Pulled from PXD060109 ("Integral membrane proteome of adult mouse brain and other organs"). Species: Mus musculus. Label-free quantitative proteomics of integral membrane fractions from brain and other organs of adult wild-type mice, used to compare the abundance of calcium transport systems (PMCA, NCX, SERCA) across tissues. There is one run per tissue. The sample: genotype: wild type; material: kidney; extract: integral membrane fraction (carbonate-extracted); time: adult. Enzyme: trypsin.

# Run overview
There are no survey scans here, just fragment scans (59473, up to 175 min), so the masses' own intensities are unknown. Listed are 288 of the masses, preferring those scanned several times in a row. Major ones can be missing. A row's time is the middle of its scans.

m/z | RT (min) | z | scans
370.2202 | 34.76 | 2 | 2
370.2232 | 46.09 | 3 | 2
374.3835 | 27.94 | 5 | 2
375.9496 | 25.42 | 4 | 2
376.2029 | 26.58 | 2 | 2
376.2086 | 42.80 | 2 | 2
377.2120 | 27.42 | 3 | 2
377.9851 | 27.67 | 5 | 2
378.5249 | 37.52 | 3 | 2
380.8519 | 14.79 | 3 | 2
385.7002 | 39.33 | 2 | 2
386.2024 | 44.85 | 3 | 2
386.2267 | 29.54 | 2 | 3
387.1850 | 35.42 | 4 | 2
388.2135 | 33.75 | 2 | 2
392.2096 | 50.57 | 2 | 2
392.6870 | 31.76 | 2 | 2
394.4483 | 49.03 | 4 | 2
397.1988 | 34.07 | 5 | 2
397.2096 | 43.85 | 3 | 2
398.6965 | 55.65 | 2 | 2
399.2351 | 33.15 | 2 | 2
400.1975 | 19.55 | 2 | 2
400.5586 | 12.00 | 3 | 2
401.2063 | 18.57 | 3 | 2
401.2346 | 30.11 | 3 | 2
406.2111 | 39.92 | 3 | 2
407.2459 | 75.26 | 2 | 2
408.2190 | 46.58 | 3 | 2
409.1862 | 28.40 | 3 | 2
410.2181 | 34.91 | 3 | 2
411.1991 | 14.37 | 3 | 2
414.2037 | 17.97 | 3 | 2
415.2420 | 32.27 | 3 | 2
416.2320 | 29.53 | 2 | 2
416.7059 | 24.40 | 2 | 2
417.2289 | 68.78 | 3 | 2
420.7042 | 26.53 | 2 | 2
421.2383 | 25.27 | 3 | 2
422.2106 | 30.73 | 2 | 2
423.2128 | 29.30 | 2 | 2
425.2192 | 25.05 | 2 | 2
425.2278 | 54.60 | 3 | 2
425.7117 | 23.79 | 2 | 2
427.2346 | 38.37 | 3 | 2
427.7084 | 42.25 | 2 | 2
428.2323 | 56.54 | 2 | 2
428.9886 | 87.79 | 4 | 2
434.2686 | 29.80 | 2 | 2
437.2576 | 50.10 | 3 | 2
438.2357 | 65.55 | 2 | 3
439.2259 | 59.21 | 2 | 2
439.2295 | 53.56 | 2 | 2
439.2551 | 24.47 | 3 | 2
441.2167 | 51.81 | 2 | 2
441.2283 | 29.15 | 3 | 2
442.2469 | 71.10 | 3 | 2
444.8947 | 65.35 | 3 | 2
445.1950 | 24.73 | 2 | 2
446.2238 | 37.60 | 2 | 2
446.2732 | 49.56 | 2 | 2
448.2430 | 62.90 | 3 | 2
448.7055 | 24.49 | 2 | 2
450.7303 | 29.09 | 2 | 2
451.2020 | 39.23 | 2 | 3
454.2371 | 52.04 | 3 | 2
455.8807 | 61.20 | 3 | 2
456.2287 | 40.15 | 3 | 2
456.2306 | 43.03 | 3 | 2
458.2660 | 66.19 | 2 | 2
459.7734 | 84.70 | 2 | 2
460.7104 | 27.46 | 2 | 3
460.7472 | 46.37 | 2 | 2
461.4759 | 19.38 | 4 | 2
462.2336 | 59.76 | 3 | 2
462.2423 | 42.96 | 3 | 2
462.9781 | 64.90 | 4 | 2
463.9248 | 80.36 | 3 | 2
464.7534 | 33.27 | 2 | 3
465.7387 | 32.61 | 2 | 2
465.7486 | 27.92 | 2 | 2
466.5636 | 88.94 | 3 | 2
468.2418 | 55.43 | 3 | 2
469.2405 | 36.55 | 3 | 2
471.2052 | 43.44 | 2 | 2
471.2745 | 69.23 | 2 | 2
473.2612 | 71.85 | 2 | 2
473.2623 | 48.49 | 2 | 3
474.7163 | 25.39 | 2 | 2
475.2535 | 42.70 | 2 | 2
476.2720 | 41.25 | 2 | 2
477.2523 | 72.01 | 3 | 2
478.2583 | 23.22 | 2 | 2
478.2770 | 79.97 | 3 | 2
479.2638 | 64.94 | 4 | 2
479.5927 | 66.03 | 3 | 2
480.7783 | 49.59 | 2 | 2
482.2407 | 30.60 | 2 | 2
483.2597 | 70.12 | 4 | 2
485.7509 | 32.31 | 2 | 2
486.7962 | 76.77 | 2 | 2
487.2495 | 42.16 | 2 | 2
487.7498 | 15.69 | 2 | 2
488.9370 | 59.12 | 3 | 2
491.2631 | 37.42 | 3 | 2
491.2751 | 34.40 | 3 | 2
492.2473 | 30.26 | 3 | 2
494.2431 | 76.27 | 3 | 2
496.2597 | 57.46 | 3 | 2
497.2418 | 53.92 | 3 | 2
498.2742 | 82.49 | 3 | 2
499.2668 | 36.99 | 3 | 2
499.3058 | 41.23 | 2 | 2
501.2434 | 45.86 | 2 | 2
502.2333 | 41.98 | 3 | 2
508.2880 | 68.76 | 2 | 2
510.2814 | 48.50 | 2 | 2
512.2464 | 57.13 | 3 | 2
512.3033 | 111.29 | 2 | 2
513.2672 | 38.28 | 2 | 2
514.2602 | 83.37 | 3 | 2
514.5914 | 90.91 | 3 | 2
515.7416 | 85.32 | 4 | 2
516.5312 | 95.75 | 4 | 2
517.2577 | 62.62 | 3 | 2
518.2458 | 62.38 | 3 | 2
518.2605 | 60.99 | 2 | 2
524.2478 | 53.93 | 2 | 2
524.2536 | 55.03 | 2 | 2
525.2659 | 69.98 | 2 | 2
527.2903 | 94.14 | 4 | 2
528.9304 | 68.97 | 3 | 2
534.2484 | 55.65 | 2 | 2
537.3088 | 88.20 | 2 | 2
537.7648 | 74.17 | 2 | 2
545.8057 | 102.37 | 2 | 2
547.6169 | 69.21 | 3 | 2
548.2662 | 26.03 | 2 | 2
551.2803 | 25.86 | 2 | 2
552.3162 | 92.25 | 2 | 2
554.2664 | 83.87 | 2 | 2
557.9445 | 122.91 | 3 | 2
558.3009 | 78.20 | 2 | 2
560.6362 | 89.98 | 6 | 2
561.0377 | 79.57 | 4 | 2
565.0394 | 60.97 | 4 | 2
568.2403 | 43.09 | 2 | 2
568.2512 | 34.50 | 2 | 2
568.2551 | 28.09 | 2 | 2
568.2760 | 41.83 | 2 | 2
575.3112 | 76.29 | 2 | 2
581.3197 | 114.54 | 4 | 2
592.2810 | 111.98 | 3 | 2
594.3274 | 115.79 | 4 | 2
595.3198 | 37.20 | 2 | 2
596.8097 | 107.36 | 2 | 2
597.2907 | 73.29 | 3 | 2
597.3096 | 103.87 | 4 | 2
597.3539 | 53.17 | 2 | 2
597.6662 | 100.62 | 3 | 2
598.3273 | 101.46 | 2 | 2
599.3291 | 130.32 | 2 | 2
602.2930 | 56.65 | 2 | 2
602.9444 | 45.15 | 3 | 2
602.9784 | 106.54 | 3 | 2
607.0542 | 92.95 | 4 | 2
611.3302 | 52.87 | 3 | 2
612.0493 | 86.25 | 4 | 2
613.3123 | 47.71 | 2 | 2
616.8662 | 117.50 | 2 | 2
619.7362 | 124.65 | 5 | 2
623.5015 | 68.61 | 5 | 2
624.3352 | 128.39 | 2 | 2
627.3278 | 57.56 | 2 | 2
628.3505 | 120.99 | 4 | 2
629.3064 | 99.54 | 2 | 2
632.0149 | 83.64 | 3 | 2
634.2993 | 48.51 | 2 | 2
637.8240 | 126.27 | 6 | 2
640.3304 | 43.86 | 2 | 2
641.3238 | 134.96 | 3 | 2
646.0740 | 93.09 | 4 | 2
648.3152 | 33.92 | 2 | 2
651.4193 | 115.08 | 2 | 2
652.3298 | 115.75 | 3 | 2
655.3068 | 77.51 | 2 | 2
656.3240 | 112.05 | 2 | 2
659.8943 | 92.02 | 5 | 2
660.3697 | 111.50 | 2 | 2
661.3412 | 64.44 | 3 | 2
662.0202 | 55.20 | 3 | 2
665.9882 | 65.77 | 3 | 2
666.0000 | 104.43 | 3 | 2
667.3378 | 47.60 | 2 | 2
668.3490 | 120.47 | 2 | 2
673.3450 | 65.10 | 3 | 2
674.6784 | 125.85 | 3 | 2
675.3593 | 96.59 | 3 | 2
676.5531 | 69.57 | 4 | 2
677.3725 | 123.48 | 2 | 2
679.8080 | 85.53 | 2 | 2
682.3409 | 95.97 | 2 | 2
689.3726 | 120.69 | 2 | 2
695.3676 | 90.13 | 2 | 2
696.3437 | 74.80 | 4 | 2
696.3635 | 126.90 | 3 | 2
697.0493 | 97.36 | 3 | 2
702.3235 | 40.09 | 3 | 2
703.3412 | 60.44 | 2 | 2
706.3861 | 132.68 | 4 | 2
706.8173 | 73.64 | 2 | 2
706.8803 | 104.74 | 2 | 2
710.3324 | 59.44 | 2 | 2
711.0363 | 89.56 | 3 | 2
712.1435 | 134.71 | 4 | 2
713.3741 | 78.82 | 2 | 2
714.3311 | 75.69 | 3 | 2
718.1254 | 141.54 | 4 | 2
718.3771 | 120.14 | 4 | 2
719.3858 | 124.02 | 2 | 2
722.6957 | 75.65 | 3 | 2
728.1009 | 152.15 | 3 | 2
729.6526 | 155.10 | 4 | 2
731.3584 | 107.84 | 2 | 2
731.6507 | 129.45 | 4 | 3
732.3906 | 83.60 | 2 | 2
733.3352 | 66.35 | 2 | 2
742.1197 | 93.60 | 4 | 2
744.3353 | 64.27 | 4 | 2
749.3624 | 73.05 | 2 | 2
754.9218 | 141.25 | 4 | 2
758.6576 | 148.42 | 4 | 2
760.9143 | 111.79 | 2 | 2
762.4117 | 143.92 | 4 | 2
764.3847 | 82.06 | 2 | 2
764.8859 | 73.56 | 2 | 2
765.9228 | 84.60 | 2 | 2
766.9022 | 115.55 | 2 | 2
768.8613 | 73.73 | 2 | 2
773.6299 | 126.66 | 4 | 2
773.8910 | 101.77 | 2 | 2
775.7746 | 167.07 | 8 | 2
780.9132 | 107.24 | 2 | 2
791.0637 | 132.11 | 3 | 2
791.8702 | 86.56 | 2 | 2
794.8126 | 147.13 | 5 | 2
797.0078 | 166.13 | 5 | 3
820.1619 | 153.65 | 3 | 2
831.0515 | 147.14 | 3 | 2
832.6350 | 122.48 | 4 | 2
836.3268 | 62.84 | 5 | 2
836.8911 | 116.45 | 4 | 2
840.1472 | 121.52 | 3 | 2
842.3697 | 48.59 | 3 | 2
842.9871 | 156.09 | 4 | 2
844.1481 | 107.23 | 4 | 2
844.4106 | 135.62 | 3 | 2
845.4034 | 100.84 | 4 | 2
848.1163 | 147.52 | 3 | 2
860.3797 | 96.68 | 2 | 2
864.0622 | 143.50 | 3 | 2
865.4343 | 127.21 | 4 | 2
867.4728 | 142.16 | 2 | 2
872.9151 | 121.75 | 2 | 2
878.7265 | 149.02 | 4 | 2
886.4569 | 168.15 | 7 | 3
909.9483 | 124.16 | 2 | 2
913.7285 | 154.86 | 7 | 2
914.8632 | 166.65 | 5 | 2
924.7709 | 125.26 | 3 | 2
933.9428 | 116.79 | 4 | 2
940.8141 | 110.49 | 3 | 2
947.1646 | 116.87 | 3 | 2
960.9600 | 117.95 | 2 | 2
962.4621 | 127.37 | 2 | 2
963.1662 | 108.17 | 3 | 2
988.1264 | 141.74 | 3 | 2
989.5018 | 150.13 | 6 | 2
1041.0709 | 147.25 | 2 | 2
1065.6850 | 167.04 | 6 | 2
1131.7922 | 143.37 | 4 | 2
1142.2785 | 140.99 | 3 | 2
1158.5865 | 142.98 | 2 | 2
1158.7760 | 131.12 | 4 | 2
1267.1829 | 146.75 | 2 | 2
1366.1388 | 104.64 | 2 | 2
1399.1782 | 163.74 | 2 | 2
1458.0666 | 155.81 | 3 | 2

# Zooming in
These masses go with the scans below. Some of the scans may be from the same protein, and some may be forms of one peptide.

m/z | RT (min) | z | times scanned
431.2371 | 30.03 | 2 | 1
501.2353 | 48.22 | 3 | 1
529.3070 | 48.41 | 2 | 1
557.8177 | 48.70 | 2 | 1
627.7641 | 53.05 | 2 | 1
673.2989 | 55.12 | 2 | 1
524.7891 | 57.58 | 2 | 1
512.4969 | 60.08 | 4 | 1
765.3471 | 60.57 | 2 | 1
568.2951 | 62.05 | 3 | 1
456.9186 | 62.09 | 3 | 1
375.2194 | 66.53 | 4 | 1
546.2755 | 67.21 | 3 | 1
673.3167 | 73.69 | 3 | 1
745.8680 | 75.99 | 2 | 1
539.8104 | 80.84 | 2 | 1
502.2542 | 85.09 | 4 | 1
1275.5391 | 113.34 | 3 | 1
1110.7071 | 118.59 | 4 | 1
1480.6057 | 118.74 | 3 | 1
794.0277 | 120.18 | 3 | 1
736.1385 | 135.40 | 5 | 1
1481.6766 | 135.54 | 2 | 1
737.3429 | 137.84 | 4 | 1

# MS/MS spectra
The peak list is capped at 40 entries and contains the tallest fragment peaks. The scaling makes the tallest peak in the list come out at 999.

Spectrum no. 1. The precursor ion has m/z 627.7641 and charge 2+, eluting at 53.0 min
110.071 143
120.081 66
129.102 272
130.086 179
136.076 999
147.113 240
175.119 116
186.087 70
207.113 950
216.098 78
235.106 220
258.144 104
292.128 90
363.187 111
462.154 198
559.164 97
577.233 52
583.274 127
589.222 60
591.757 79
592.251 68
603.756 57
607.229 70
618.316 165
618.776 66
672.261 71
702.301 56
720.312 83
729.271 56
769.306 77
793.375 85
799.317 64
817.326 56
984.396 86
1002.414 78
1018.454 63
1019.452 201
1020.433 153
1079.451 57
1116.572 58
Putative peptide: AYGENIGYSEK, carrying an aluminium ion in place of three protons (+23.958 Da) at an undetermined site (0.90)
From: Sodium/potassium-transporting ATPase subunit beta-1 (Atp1b1, P14094)
Ions assigned:
| m/z | ion |
|---|---|
| 129.102 | y1-H2O |
| 130.086 | y1-NH3 |
| 136.076 | immonium Y |
| 147.113 | y1 |
| 207.113 | a2 |
| 235.106 | b2 |
| 258.144 | y2-H2O |
| 292.128 | b3 |
| 363.187 | y3 |
| 559.164 | b5 |
| 583.274 | y5 |
| 592.251 | y10++ |
| 672.261 | b6 |
| 729.271 | b7 |
| 793.375 | y7-NH3 |
| 1002.414 | y9-H2O |
| 1020.433 | y9 |

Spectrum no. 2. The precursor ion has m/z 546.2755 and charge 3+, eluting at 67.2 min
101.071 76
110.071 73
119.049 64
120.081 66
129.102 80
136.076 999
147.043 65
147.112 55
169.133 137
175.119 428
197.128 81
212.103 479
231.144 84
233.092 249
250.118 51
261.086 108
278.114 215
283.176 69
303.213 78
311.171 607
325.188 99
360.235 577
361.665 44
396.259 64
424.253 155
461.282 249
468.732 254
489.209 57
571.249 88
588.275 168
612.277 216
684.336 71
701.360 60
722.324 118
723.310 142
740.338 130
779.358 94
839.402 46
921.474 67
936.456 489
Putative peptide: YNPNVLPVQC(+47.98)TGKR (0.90)
From: Sodium/potassium-transporting ATPase subunit beta-1 (Atp1b1, P14094)
Ions assigned:
| m/z | ion |
|---|---|
| 101.071 | immonium Q |
| 136.076 | immonium Y |
| 169.133 | internal PV-CO |
| 175.119 | y1 |
| 197.128 | internal PV |
| 212.103 | internal NP |
| 231.144 | y4++ |
| 250.118 | a2 |
| 261.086 | b2-NH3 |
| 278.114 | b2 |
| 303.213 | y2 |
| 311.171 | internal PNV |
| 325.188 | internal PVQ |
| 360.235 | y3 |
| 361.665 | y6-H2O++ |
| 424.253 | internal PNVL |
| 461.282 | y4 |
| 468.732 | y8++ |
| 489.209 | b4 |
| 571.249 | b5-NH3 |
| 588.275 | b5 |
| 612.277 | y5 |
| 684.336 | b6-NH3 |
| 701.360 | b6 |
| 722.324 | y6-H2O |
| 723.310 | y6-NH3 |
| 740.338 | y6 |
| 839.402 | y7 |
| 936.456 | y8 |

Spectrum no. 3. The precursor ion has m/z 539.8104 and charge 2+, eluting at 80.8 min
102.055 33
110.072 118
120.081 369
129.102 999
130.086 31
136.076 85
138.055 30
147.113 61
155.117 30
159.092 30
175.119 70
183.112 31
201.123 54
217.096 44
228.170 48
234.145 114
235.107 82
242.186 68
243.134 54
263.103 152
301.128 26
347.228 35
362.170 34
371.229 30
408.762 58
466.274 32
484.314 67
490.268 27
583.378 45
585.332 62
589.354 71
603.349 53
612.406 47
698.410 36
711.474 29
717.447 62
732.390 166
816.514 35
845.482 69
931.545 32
Putative peptide: FDVKIEIKS (0.99)
From: Sodium/potassium-transporting ATPase subunit beta-1 (Atp1b1, P14094)
Ions assigned:
| m/z | ion |
|---|---|
| 102.055 | immonium E |
| 120.081 | immonium F |
| 228.170 | internal VK |
| 234.145 | y2 |
| 235.107 | a2 |
| 242.186 | internal KI |
| 243.134 | internal IE |
| 263.103 | b2 |
| 347.228 | y3 |
| 362.170 | b3 |
| 371.229 | internal KIE |
| 408.762 | y7++ |
| 466.274 | y8++ |
| 484.314 | internal KIEI |
| 490.268 | b4 |
| 585.332 | b5-H2O |
| 589.354 | y5 |
| 603.349 | b5 |
| 717.447 | y6 |
| 732.390 | b6 |
| 816.514 | y7 |
| 845.482 | b7 |
| 931.545 | y8 |

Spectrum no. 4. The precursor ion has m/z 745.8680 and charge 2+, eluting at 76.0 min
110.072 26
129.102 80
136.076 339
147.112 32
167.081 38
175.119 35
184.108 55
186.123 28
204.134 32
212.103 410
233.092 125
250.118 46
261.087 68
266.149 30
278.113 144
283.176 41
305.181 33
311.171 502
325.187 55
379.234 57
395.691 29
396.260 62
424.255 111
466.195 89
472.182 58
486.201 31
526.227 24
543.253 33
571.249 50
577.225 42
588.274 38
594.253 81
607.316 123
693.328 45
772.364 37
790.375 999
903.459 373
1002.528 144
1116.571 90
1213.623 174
Relative to scan 2, this peptide measures about 146.08 Da lighter. The peaks in common include scan 2's b2 and b5. Moved by the same mass, divided by the ion's charge: scan 2's y6 to 594.253 (y5 here), y7 to 693.328 (y6 here), y8 to 790.375 (y7 here), y8++ to 395.691 (y7++ here).
Putative peptide: YNPNVLPVQ(+0.98)C(+57.02)TGK (0.70)
From: Sodium/potassium-transporting ATPase subunit beta-1 (Atp1b1, P14094), if the peptide is right
Ions assigned:
| m/z | ion |
|---|---|
| 129.102 | y1-H2O |
| 136.076 | immonium Y |
| 147.112 | y1 |
| 184.108 | internal NP-CO |
| 186.123 | y2-H2O |
| 204.134 | y2 |
| 212.103 | internal NP |
| 250.118 | a2 |
| 261.087 | b2-NH3 |
| 278.113 | b2 |
| 305.181 | y3 |
| 311.171 | internal PNV |
| 395.691 | y7++ |
| 424.255 | internal PNVL |
| 472.182 | b4-NH3 |
| 486.201 | internal PVQ(+0.98)C(+57.02) |
| 571.249 | b5-NH3 |
| 577.225 | y5-NH3 |
| 588.274 | b5 |
| 594.253 | y5 |
| 607.316 | y11++ |
| 693.328 | y6 |
| 772.364 | y7-H2O |
| 790.375 | y7 |
| 903.459 | y8 |
| 1002.528 | y9 |
| 1116.571 | y10 |
| 1213.623 | y11 |

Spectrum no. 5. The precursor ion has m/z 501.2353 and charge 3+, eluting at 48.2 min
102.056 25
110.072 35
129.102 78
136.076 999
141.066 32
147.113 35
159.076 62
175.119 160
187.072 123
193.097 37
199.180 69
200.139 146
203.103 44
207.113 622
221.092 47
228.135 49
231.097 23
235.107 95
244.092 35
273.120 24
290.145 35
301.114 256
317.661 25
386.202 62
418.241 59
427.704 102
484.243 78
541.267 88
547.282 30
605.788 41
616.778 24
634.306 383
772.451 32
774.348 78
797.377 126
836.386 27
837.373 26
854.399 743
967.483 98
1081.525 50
Putative peptide: AYGENIGYSEKDR (0.99)
From: Sodium/potassium-transporting ATPase subunit beta-1 (Atp1b1, P14094)
Ions assigned:
| m/z | ion |
|---|---|
| 102.056 | immonium E |
| 136.076 | immonium Y |
| 159.076 | internal GE-CO |
| 175.119 | y1 |
| 187.072 | internal GE |
| 193.097 | internal YG-CO |
| 200.139 | internal NI-CO |
| 207.113 | a2 |
| 221.092 | internal YG |
| 228.135 | internal NI |
| 235.107 | b2 |
| 244.092 | internal EN |
| 273.120 | y2-NH3 |
| 290.145 | y2 |
| 301.114 | internal GEN |
| 317.661 | y5++ |
| 418.241 | y3 |
| 427.704 | y7++ |
| 484.243 | y8++ |
| 541.267 | y9++ |
| 547.282 | y4 |
| 605.788 | y10++ |
| 797.377 | y6 |
| 836.386 | y7-H2O |
| 837.373 | y7-NH3 |
| 854.399 | y7 |
| 967.483 | y8 |
| 1081.525 | y9 |

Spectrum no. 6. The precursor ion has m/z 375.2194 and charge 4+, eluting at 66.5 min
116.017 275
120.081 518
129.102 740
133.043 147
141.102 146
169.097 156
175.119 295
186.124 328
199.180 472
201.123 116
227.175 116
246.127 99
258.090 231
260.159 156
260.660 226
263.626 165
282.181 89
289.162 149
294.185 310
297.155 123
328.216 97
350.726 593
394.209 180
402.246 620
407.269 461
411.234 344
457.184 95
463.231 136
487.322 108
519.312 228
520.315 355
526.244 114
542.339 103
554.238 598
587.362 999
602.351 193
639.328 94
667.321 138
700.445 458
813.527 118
Putative peptide: EGKPC(+57.02)IIIK(+57.02)LNR (0.90)
From: Sodium/potassium-transporting ATPase subunit beta-1 (Atp1b1, P14094)
Ions assigned:
| m/z | ion |
|---|---|
| 133.043 | immonium C(cam) |
| 175.119 | y1 |
| 186.124 | internal GK |
| 199.180 | internal II-CO |
| 227.175 | internal II |
| 258.090 | internal PC(+57.02) |
| 289.162 | y2 |
| 294.185 | y4++ |
| 297.155 | b3-H2O |
| 350.726 | y5++ |
| 394.209 | b4-H2O |
| 402.246 | y3 |
| 407.269 | y6++ |
| 554.238 | b5-H2O |
| 587.362 | y4 |
| 667.321 | b6-H2O |
| 700.445 | y5 |
| 813.527 | y6 |

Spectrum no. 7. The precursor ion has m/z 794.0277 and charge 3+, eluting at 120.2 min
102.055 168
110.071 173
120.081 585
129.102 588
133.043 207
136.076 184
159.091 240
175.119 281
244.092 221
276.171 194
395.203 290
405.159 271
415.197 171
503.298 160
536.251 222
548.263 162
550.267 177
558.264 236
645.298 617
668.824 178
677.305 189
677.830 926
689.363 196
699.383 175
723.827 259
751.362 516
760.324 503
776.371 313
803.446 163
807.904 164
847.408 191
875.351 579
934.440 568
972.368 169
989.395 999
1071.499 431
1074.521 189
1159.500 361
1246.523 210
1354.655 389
Putative peptide: FKLDWLGNC(+57.02)SGLNDDSYGYR (0.99)
From: Sodium/potassium-transporting ATPase subunit beta-1 (Atp1b1, P14094)
Ions assigned:
| m/z | ion |
|---|---|
| 120.081 | immonium F |
| 133.043 | immonium C(cam) |
| 136.076 | immonium Y |
| 159.091 | immonium W |
| 175.119 | y1 |
| 276.171 | b2 |
| 395.203 | y3 |
| 415.197 | internal LDW |
| 558.264 | y4 |
| 645.298 | y5 |
| 760.324 | y6 |
| 803.446 | b6 |
| 875.351 | y7 |
| 972.368 | y8-NH3 |
| 989.395 | y8 |
| 1159.500 | y10 |
| 1246.523 | y11 |
Looks chimeric with: KGGFLGEEQGAENELLFPSVHSAVEAAC(+57.02)AR, 4+, precursor 794.14. Ions: b5 503.298, y5 548.263, y6 677.305, b7 689.363, y7 776.371, y8 847.408, y9 934.440, y10 1071.499, b11 1074.521, y13 1354.655

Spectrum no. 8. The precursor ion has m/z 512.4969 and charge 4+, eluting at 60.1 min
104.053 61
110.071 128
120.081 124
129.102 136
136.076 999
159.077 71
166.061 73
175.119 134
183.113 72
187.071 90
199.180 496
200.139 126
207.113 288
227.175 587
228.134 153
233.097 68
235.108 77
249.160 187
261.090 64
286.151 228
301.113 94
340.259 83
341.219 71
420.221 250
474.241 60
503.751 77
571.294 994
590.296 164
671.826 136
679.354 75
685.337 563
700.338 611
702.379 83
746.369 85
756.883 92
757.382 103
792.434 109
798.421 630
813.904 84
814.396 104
Putative peptide: AYGENIGYSEK(+57.02)DRFQGR (0.25); or AYGENIGYSEKD(+57.02)RFQGR (0.05); or AYGENIGYSE(+57.02)KDRFQGR (0.05)
From: Sodium/potassium-transporting ATPase subunit beta-1 (Atp1b1, P14094), if the peptide is right
Ions assigned (first sequence):
| m/z | ion |
|---|---|
| 120.081 | immonium F |
| 136.076 | immonium Y |
| 175.119 | y1 |
| 207.113 | a2 |
| 235.108 | b2 |
| 301.113 | internal GEN |
| 590.296 | y9++ |
| 671.826 | y10++ |
| 700.338 | y11++ |
| 756.883 | y12++ |
| 757.382 | y12++ iso1 |
| 813.904 | y13++ |

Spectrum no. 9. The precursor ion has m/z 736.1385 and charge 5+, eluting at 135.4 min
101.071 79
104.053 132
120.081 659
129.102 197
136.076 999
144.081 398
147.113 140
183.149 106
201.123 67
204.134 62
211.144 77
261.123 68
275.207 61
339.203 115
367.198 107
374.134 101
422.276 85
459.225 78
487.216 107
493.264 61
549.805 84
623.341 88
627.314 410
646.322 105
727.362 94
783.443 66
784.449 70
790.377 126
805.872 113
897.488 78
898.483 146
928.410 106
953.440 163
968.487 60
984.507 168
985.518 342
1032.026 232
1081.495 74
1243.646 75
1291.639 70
Putative peptide: DEDKDKVGNIEYFGMGGYYGFPLQYYPYYGK (0.90)
From: Sodium/potassium-transporting ATPase subunit beta-1 (Atp1b1, P14094)
Ions assigned:
| m/z | ion |
|---|---|
| 101.071 | immonium Q |
| 104.053 | immonium M |
| 120.081 | immonium F |
| 129.102 | y1-H2O |
| 136.076 | immonium Y |
| 147.113 | y1 |
| 183.149 | internal PL-CO |
| 204.134 | y2 |
| 211.144 | internal PL |
| 261.123 | internal YP |
| 339.203 | internal PLQ |
| 367.198 | y3 |
| 627.314 | y5 |
| 646.322 | y10++ |
| 790.377 | y6 |
| 805.872 | b14++ |
| 928.410 | b17++ |
| 953.440 | y7 |
| 1081.495 | y8 |
| 1291.639 | y10 |

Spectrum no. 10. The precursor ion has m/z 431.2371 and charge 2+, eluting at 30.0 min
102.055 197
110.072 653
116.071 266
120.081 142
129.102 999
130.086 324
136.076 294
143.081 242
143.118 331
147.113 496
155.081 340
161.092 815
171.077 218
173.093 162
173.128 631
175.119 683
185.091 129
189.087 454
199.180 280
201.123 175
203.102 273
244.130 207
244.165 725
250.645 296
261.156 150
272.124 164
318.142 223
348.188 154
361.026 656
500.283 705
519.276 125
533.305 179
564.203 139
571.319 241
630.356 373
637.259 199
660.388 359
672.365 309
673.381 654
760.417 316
Putative peptide: KEAIEGSK (0.70); or SGVVTDGVK (0.10)
From: Laminin subunit alpha-2 (Lama2, Q60675), if the peptide is right
Ions assigned (first sequence):
| m/z | ion |
|---|---|
| 102.055 | immonium E |
| 129.102 | y1-H2O |
| 130.086 | y1-NH3 |
| 147.113 | y1 |
| 571.319 | b5 |

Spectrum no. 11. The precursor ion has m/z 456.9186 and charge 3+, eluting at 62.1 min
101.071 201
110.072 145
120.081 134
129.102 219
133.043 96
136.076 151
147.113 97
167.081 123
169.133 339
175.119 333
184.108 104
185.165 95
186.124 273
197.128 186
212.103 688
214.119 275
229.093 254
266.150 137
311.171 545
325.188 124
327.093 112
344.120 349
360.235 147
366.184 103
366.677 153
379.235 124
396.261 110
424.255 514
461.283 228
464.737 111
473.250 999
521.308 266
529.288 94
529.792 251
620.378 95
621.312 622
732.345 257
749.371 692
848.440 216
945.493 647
Relative to scan 2, this peptide measures about 268.07 Da lighter. Shared peaks include scan 2's y1, y3 and y4.
Putative peptide: PNVLPVQC(+57.02)TGKR (0.99)
From: Sodium/potassium-transporting ATPase subunit beta-1 (Atp1b1, P14094)
Ions assigned:
| m/z | ion |
|---|---|
| 101.071 | immonium Q |
| 133.043 | immonium C(cam) |
| 169.133 | internal PV-CO |
| 175.119 | y1 |
| 184.108 | a2 |
| 186.124 | internal GK |
| 197.128 | internal PV |
| 212.103 | b2 |
| 214.119 | internal NV |
| 311.171 | b3 |
| 325.188 | internal PVQ |
| 360.235 | y3 |
| 366.184 | y6-H2O++ |
| 366.677 | y6-NH3++ |
| 396.261 | a4 |
| 424.255 | b4 |
| 461.283 | y4 |
| 464.737 | y8-NH3++ |
| 473.250 | y8++ |
| 521.308 | b5 |
| 529.792 | y9++ |
| 620.378 | b6 |
| 621.312 | y5 |
| 732.345 | y6-NH3 |
| 749.371 | y6 |
| 848.440 | y7 |
| 945.493 | y8 |

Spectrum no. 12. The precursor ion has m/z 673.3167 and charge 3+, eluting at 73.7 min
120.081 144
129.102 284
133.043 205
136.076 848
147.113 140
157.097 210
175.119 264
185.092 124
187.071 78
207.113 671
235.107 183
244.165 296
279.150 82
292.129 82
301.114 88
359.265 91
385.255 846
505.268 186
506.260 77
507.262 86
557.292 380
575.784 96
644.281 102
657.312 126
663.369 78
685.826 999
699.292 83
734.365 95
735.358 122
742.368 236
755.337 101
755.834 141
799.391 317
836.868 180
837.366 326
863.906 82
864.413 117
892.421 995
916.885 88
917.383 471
Relative to scan 5, the neutral mass is about 516.24 Da heavier. Recurring here: that scan's b2 and y1. Moved by the same mass, divided by the ion's charge: that scan's y5++ to 575.784 (y9++ here), y7++ to 685.826 (y11++ here), y8++ to 742.368 (y12++ here), y9++ to 799.391 (y13++ here), y10++ to 863.906 (y14++ here).
Putative peptide: AYGENIGYSEK(+27.99)DRFQGR (0.65); or AYGENIGYS(+27.99)EKDRFQGR (0.20)
From: Sodium/potassium-transporting ATPase subunit beta-1 (Atp1b1, P14094)
Ions assigned (first sequence):
| m/z | ion |
|---|---|
| 120.081 | immonium F |
| 136.076 | immonium Y |
| 175.119 | y1 |
| 187.071 | internal GE |
| 207.113 | a2 |
| 235.107 | b2 |
| 292.129 | b3 |
| 301.114 | internal GEN |
| 507.262 | y4 |
| 575.784 | y9++ |
| 657.312 | y10++ |
| 663.369 | y5 |
| 685.826 | y11++ |
| 742.368 | y12++ |
| 799.391 | y13++ |
| 863.906 | y14++ |
| 864.413 | y14++ iso1 |
| 892.421 | y15++ |

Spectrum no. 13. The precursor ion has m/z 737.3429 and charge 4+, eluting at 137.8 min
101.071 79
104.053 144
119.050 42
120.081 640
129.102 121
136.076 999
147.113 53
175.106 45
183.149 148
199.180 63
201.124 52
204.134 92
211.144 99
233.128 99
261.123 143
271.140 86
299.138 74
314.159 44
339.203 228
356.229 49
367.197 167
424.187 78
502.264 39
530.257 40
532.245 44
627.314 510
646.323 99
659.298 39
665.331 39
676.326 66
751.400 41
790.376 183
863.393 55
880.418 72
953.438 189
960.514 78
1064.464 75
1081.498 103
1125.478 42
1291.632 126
Compared with scan 9, the neutral mass is about 730.31 Da lighter. Recurring here: scan 9's y2, y3, y5, y6, y7, y8, y10 and y10++.
Putative peptide: VGNIEYFGMGGYYGFPLQYYPYYGK (0.99)
From: Sodium/potassium-transporting ATPase subunit beta-1 (Atp1b1, P14094)
Ions assigned:
| m/z | ion |
|---|---|
| 101.071 | immonium Q |
| 104.053 | immonium M |
| 120.081 | immonium F |
| 129.102 | a2 |
| 136.076 | immonium Y |
| 147.113 | y1 |
| 183.149 | internal PL-CO |
| 204.134 | y2 |
| 211.144 | internal PL |
| 233.128 | internal YP-CO |
| 261.123 | internal YP |
| 271.140 | b3 |
| 314.159 | y5++ |
| 339.203 | internal PLQ |
| 367.197 | y3 |
| 424.187 | internal YYP |
| 502.264 | internal PLQY |
| 530.257 | y4 |
| 627.314 | y5 |
| 646.323 | y10++ |
| 659.298 | b6-NH3 |
| 665.331 | internal PLQYY |
| 676.326 | b6 |
| 790.376 | y6 |
| 863.393 | b8-NH3 |
| 880.418 | b8 |
| 953.438 | y7 |
| 1064.464 | y8-NH3 |
| 1081.498 | y8 |
| 1291.632 | y10 |

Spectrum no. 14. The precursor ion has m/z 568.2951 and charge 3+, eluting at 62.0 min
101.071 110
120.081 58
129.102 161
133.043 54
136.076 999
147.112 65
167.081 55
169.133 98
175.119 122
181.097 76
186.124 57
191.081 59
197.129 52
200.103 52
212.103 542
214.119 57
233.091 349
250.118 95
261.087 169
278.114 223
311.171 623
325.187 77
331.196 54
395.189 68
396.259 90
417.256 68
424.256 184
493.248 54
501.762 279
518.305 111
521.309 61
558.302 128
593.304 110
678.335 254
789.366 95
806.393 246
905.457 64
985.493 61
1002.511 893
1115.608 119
Against scan 2, the neutral mass is about 66.06 Da heavier. The peaks in common include that scan's b2 and y1. Shifted by that mass, divided by the ion's charge: scan 2's y5 to 678.335, y6 to 806.393, y7 to 905.457, y8 to 1002.511, y8++ to 501.762.
Putative peptide: YNPNVLPVQC(+57.02)TGK(+57.02)R (0.75)
From: Sodium/potassium-transporting ATPase subunit beta-1 (Atp1b1, P14094), if the peptide is right
Ions assigned:
| m/z | ion |
|---|---|
| 101.071 | immonium Q |
| 133.043 | immonium C(cam) |
| 136.076 | immonium Y |
| 169.133 | internal PV-CO |
| 175.119 | y1 |
| 186.124 | internal NV-CO |
| 197.129 | internal PV |
| 212.103 | internal NP |
| 214.119 | internal NV |
| 250.118 | a2 |
| 261.087 | b2-NH3 |
| 278.114 | b2 |
| 311.171 | internal PNV |
| 325.187 | internal PVQ |
| 395.189 | y6-NH3++ |
| 417.256 | y3 |
| 424.256 | internal PNVL |
| 493.248 | y8-NH3++ |
| 501.762 | y8++ |
| 518.305 | y4 |
| 521.309 | internal PNVLP |
| 558.302 | y9++ |
| 678.335 | y5 |
| 789.366 | y6-NH3 |
| 806.393 | y6 |
| 905.457 | y7 |
| 985.493 | y8-NH3 |
| 1002.511 | y8 |
| 1115.608 | y9 |

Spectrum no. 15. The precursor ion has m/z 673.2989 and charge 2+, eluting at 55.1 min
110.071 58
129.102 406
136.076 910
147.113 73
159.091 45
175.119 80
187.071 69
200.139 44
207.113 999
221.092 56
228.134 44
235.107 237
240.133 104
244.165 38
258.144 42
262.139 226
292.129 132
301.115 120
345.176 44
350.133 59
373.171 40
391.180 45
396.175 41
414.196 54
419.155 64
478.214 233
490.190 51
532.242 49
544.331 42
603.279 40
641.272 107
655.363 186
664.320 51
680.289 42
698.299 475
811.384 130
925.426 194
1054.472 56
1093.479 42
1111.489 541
Against scan 5, this peptide measures about 156.10 Da lighter. Recurring here: scan 5's b2. Shifted by that mass: that scan's y3 to 262.139 (y2 here), y4 to 391.180 (y3 here), y6 to 641.272 (y5 here), y7 to 698.299 (y6 here), y8 to 811.384 (y7 here).
Putative peptide: AYGENIGYSEKD (0.99)
From: Sodium/potassium-transporting ATPase subunit beta-1 (Atp1b1, P14094)
Ions assigned:
| m/z | ion |
|---|---|
| 136.076 | immonium Y |
| 187.071 | internal GE |
| 200.139 | internal NI-CO |
| 207.113 | a2 |
| 221.092 | internal YG |
| 228.134 | internal NI |
| 235.107 | b2 |
| 240.133 | internal EK-H2O |
| 258.144 | internal EK |
| 262.139 | y2 |
| 292.129 | b3 |
| 301.115 | internal GEN |
| 345.176 | internal SEK |
| 350.133 | internal YGE |
| 373.171 | y3-H2O |
| 391.180 | y3 |
| 414.196 | internal GENI |
| 478.214 | y4 |
| 641.272 | y5 |
| 680.289 | y6-H2O |
| 698.299 | y6 |
| 811.384 | y7 |
| 925.426 | y8 |
| 1054.472 | y9 |
| 1093.479 | y10-H2O |
| 1111.489 | y10 |

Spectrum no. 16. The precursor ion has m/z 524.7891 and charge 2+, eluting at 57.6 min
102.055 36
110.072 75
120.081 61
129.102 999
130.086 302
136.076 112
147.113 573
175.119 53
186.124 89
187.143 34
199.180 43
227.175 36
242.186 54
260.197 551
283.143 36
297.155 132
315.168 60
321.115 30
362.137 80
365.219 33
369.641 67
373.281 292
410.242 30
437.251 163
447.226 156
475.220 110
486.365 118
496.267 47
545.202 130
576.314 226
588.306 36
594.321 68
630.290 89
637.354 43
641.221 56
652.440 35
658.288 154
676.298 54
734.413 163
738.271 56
Putative peptide: EGKPC(+47.98)IIIK (0.90)
From: Sodium/potassium-transporting ATPase subunit beta-1 (Atp1b1, P14094)
Ions assigned:
| m/z | ion |
|---|---|
| 102.055 | a1 |
| 129.102 | y1-H2O |
| 130.086 | y1-NH3 |
| 147.113 | y1 |
| 186.124 | internal GK |
| 199.180 | internal II-CO |
| 227.175 | internal II |
| 242.186 | y2-H2O |
| 260.197 | y2 |
| 297.155 | b3-H2O |
| 315.168 | b3 |
| 362.137 | internal PC(+47.98)I |
| 373.281 | y3 |
| 475.220 | internal PC(+47.98)II |
| 486.365 | y4 |
| 545.202 | b5-H2O |
| 588.306 | internal PC(+47.98)III |
| 637.354 | y5 |
| 658.288 | b6-H2O |
| 676.298 | b6 |
| 734.413 | y6 |

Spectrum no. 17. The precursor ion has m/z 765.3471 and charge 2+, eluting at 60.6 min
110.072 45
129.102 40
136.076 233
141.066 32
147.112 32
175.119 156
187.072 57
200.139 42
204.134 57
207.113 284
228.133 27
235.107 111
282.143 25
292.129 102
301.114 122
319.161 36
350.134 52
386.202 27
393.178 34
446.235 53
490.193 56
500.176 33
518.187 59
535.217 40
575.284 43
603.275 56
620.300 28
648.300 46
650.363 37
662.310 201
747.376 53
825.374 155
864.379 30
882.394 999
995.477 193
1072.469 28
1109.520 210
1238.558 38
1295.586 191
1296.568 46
Relative to scan 5, this peptide measures about 28.00 Da heavier. Recurring here: scan 5's b2 and y1. Moved by the same mass: scan 5's y3 to 446.235, y6 to 825.374, y7 to 882.394, y8 to 995.477, y9 to 1109.520.
Putative peptide: AYGENIGYSEK(+27.99)DR (0.90)
From: Sodium/potassium-transporting ATPase subunit beta-1 (Atp1b1, P14094)
Ions assigned:
| m/z | ion |
|---|---|
| 136.076 | immonium Y |
| 175.119 | y1 |
| 187.072 | internal GE |
| 200.139 | internal NI-CO |
| 207.113 | a2 |
| 228.133 | internal NI |
| 235.107 | b2 |
| 292.129 | b3 |
| 301.114 | internal GEN |
| 350.134 | internal YGE |
| 446.235 | y3 |
| 518.187 | b5-NH3 |
| 535.217 | b5 |
| 620.300 | a6 |
| 648.300 | b6 |
| 662.310 | y5 |
| 825.374 | y6 |
| 864.379 | y7-H2O |
| 882.394 | y7 |
| 995.477 | y8 |
| 1109.520 | y9 |
| 1238.558 | y10 |
| 1295.586 | y11 |

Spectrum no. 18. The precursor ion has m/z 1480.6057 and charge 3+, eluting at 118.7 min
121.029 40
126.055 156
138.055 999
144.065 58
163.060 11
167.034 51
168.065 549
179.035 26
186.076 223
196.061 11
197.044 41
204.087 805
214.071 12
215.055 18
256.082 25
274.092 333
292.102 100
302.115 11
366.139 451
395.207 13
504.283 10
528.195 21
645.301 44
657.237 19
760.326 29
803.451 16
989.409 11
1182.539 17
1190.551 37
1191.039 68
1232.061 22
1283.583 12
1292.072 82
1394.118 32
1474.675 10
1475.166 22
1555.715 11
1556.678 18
Putative peptide: FKLDWLGNC(+57.02)SGLNDDSYGYR, glycosylated (about 2060 Da of glycan, composition uncertain) (0.90)
From: Sodium/potassium-transporting ATPase subunit beta-1 (Atp1b1, P14094)
Ions assigned:
| m/z | ion |
|---|---|
| 138.055 | HexNAc fragment oxonium |
| 144.065 | HexNAc fragment oxonium |
| 168.065 | HexNAc-2H2O oxonium |
| 186.076 | HexNAc-H2O oxonium |
| 204.087 | HexNAc oxonium |
| 274.092 | NeuAc-H2O oxonium |
| 292.102 | NeuAc oxonium |
| 302.115 | internal DW |
| 366.139 | HexHexNAc oxonium |
| 395.207 | y3 |
| 504.283 | b4 |
| 528.195 | Hex2HexNAc oxonium |
| 645.301 | y5 |
| 657.237 | HexHexNAcNeuAc oxonium |
| 760.326 | y6 |
| 803.451 | b6 |
| 989.409 | y8 |
| 1190.551 | Y0++ |
| 1292.072 | Y1++ |

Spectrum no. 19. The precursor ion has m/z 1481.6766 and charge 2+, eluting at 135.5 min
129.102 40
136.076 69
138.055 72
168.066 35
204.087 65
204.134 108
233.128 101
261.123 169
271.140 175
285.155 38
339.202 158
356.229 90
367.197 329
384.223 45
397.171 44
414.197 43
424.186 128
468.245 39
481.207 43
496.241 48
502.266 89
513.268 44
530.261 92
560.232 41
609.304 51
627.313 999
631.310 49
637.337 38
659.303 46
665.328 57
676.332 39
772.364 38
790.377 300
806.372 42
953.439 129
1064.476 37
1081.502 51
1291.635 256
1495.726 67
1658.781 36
Compared with scan 13, this peptide measures about 16.00 Da heavier. Shared peaks include that scan's y2, y3, y4, y5, y6, y7, y8 and y10.
Putative peptide: VGNIEYFGM(+15.99)GGYYGFPLQYYPYYGK (0.99)
From: Sodium/potassium-transporting ATPase subunit beta-1 (Atp1b1, P14094)
Ions assigned:
| m/z | ion |
|---|---|
| 129.102 | a2 |
| 136.076 | immonium Y |
| 204.134 | y2 |
| 233.128 | internal YP-CO |
| 261.123 | internal YP |
| 271.140 | b3 |
| 285.155 | internal GNI |
| 339.202 | internal PLQ |
| 356.229 | a4 |
| 367.197 | y3 |
| 384.223 | b4 |
| 414.197 | internal GNIE |
| 424.186 | internal YYP |
| 481.207 | internal PYYG |
| 496.241 | b5-NH3 |
| 502.266 | internal PLQY |
| 513.268 | b5 |
| 530.261 | y4 |
| 627.313 | y5 |
| 659.303 | b6-NH3 |
| 665.328 | internal PLQYY |
| 676.332 | b6 |
| 790.377 | y6 |
| 806.372 | b7-NH3 |
| 953.439 | y7 |
| 1064.476 | y8-NH3 |
| 1081.502 | y8 |
| 1291.635 | y10 |
| 1495.726 | y12 |
| 1658.781 | y13 |

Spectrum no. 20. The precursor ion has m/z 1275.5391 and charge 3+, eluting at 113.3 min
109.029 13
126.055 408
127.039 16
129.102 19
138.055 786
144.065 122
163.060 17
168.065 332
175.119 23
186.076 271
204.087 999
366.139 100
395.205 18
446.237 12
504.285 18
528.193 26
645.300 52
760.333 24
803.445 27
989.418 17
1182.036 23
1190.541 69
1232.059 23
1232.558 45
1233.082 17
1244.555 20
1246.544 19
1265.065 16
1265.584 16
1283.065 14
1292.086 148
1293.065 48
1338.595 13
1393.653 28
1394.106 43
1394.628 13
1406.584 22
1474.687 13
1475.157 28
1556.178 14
Putative peptide: FKLDWLGNC(+57.02)SGLNDDSYGYR carrying about 1445 Da of N-glycan of unsettled composition (0.90)
From: Sodium/potassium-transporting ATPase subunit beta-1 (Atp1b1, P14094)
Ions assigned:
| m/z | ion |
|---|---|
| 138.055 | HexNAc fragment oxonium |
| 144.065 | HexNAc fragment oxonium |
| 168.065 | HexNAc-2H2O oxonium |
| 175.119 | y1 |
| 186.076 | HexNAc-H2O oxonium |
| 204.087 | HexNAc oxonium |
| 366.139 | HexHexNAc oxonium |
| 395.205 | y3 |
| 504.285 | b4 |
| 528.193 | Hex2HexNAc oxonium |
| 645.300 | y5 |
| 760.333 | y6 |
| 803.445 | b6 |
| 1190.541 | Y0++ |
| 1246.544 | y11 |
| 1292.086 | Y1++ |
| 1406.584 | y12 |

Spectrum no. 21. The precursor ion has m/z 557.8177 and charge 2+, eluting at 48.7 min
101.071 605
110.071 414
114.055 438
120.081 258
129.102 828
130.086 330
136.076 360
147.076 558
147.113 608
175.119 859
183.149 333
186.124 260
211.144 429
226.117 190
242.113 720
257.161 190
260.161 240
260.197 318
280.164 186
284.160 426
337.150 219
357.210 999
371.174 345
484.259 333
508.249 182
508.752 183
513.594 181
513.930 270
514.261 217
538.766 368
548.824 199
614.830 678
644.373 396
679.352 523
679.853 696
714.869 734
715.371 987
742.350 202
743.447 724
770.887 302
Putative peptide: EGK(+57.02)PC(+57.02)IIIK (0.30)
From: Sodium/potassium-transporting ATPase subunit beta-1 (Atp1b1, P14094), if the peptide is right
Ions assigned:
| m/z | ion |
|---|---|
| 129.102 | y1-H2O |
| 130.086 | y1-NH3 |
| 147.113 | y1 |
| 226.117 | b4-H2O++ |
| 260.197 | y2 |
| 548.824 | p-H2O++ |
| 742.350 | b6 |
| 743.447 | y6 |

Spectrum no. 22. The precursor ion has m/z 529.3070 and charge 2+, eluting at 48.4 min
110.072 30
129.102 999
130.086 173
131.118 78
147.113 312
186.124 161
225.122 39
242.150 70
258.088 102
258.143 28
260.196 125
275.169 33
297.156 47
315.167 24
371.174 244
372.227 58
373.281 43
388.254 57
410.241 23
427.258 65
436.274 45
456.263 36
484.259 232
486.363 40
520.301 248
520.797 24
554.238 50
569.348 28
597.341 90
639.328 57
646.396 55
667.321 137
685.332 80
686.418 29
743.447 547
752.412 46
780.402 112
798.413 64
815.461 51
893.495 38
Relative to scan 16, this peptide measures about 9.04 Da heavier. The peaks in common include that scan's b3, y1, y2, y3 and y4. Moved by the same mass: scan 16's b6 to 685.332, y5 to 646.396, y6 to 743.447.
Putative peptide: EGKPC(+57.02)IIIK (0.99)
From: Sodium/potassium-transporting ATPase subunit beta-1 (Atp1b1, P14094)
Ions assigned:
| m/z | ion |
|---|---|
| 129.102 | y1-H2O |
| 130.086 | y1-NH3 |
| 147.113 | y1 |
| 186.124 | internal GK |
| 258.088 | internal PC(+57.02) |
| 260.196 | y2 |
| 297.156 | b3-H2O |
| 315.167 | b3 |
| 371.174 | internal PC(+57.02)I |
| 372.227 | y6++ |
| 373.281 | y3 |
| 436.274 | y7++ |
| 484.259 | internal PC(+57.02)II |
| 486.363 | y4 |
| 520.301 | p-H2O++ |
| 520.797 | p-NH3++ |
| 554.238 | b5-H2O |
| 597.341 | internal PC(+57.02)III |
| 646.396 | y5 |
| 667.321 | b6-H2O |
| 685.332 | b6 |
| 743.447 | y6 |
| 780.402 | b7-H2O |
| 798.413 | b7 |
| 893.495 | b8-H2O |

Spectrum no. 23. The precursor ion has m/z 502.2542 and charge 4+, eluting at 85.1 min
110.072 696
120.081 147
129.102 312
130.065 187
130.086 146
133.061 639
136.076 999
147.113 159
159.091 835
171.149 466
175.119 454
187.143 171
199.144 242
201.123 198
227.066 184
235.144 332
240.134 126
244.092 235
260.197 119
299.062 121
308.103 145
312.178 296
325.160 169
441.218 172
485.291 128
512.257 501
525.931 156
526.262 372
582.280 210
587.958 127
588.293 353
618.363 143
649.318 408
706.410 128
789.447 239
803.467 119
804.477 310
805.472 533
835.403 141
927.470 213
Putative peptide: VYGTVYHM(+15.99)IHGNPFNLK (0.60)
From: Glycine N-acyltransferase (Glyat, Q91XE0), if the peptide is right
Ions assigned:
| m/z | ion |
|---|---|
| 110.072 | immonium H |
| 120.081 | immonium F |
| 129.102 | y1-H2O |
| 130.086 | y1-NH3 |
| 136.076 | immonium Y |
| 147.113 | y1 |
| 235.144 | a2 |
| 260.197 | y2 |
| 618.363 | y5 |
| 835.403 | y14-NH3++ |

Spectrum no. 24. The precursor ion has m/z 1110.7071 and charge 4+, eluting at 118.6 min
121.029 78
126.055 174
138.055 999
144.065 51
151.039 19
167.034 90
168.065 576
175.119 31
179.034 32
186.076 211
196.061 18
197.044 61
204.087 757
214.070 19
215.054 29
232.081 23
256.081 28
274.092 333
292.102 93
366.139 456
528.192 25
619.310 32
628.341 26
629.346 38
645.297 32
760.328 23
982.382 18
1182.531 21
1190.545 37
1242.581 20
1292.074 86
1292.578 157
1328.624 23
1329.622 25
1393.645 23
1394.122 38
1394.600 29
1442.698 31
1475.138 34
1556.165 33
Putative peptide: no peptide assigned

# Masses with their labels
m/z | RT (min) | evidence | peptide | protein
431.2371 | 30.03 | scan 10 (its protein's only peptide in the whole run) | KEAIEGSK (uncertain) | Lama2, if the peptide is right (rests on one peptide)
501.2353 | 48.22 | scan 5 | AYGENIGYSEKDR | Atp1b1
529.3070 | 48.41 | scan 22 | EGKPC(+57.02)IIIK | Atp1b1
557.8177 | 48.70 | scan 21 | EGK(+57.02)PC(+57.02)IIIK (only a guess) | Atp1b1, if the peptide is right
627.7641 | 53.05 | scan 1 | AYGENIGYSEK with an aluminium ion in place of three protons (+23.958 Da) (unlocalised) | Atp1b1
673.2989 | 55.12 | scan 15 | AYGENIGYSEKD | Atp1b1
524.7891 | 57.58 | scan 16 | EGKPC(+47.98)IIIK | Atp1b1
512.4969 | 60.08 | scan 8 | AYGENIGYSEK(+57.02)DRFQGR (only a guess) | Atp1b1, if the peptide is right
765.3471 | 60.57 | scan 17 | AYGENIGYSEK(+27.99)DR | Atp1b1
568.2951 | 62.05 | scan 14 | YNPNVLPVQC(+57.02)TGK(+57.02)R (uncertain) | Atp1b1, if the peptide is right
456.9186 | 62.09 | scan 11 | PNVLPVQC(+57.02)TGKR | Atp1b1
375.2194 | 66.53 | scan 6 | EGKPC(+57.02)IIIK(+57.02)LNR | Atp1b1
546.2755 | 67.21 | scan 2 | YNPNVLPVQC(+47.98)TGKR | Atp1b1
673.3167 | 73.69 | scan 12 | AYGENIGYSEK(+27.99)DRFQGR (site uncertain) | Atp1b1
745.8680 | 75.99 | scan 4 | YNPNVLPVQ(+0.98)C(+57.02)TGK (uncertain) | Atp1b1, if the peptide is right
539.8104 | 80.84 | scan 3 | FDVKIEIKS | Atp1b1
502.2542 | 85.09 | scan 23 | VYGTVYHM(+15.99)IHGNPFNLK (uncertain) | Glyat, if the peptide is right
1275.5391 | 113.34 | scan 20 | FKLDWLGNC(+57.02)SGLNDDSYGYR with an N-glycan of about 1445 Da, composition not settled | Atp1b1
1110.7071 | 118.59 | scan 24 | not assigned | -
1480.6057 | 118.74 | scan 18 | FKLDWLGNC(+57.02)SGLNDDSYGYR carrying about 2060 Da of N-glycan of unsettled composition | Atp1b1
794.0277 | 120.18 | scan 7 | FKLDWLGNC(+57.02)SGLNDDSYGYR | Atp1b1
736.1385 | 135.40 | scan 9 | DEDKDKVGNIEYFGMGGYYGFPLQYYPYYGK | Atp1b1
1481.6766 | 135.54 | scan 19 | VGNIEYFGM(+15.99)GGYYGFPLQYYPYYGK | Atp1b1
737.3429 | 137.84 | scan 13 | VGNIEYFGMGGYYGFPLQYYPYYGK | Atp1b1

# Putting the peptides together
- Scans 1, 2, 3, 5, 6, 7, 9, 11, 12, 13, 15, 16, 17, 18, 19, 20 and 22: 12 peptides of Sodium/potassium-transporting ATPase subunit beta-1 (Atp1b1, P14094). These scans cover residues 151-182, 205-249 and 279-304 of its 304 residues. Scans 4, 8, 14 and 21 may belong here too.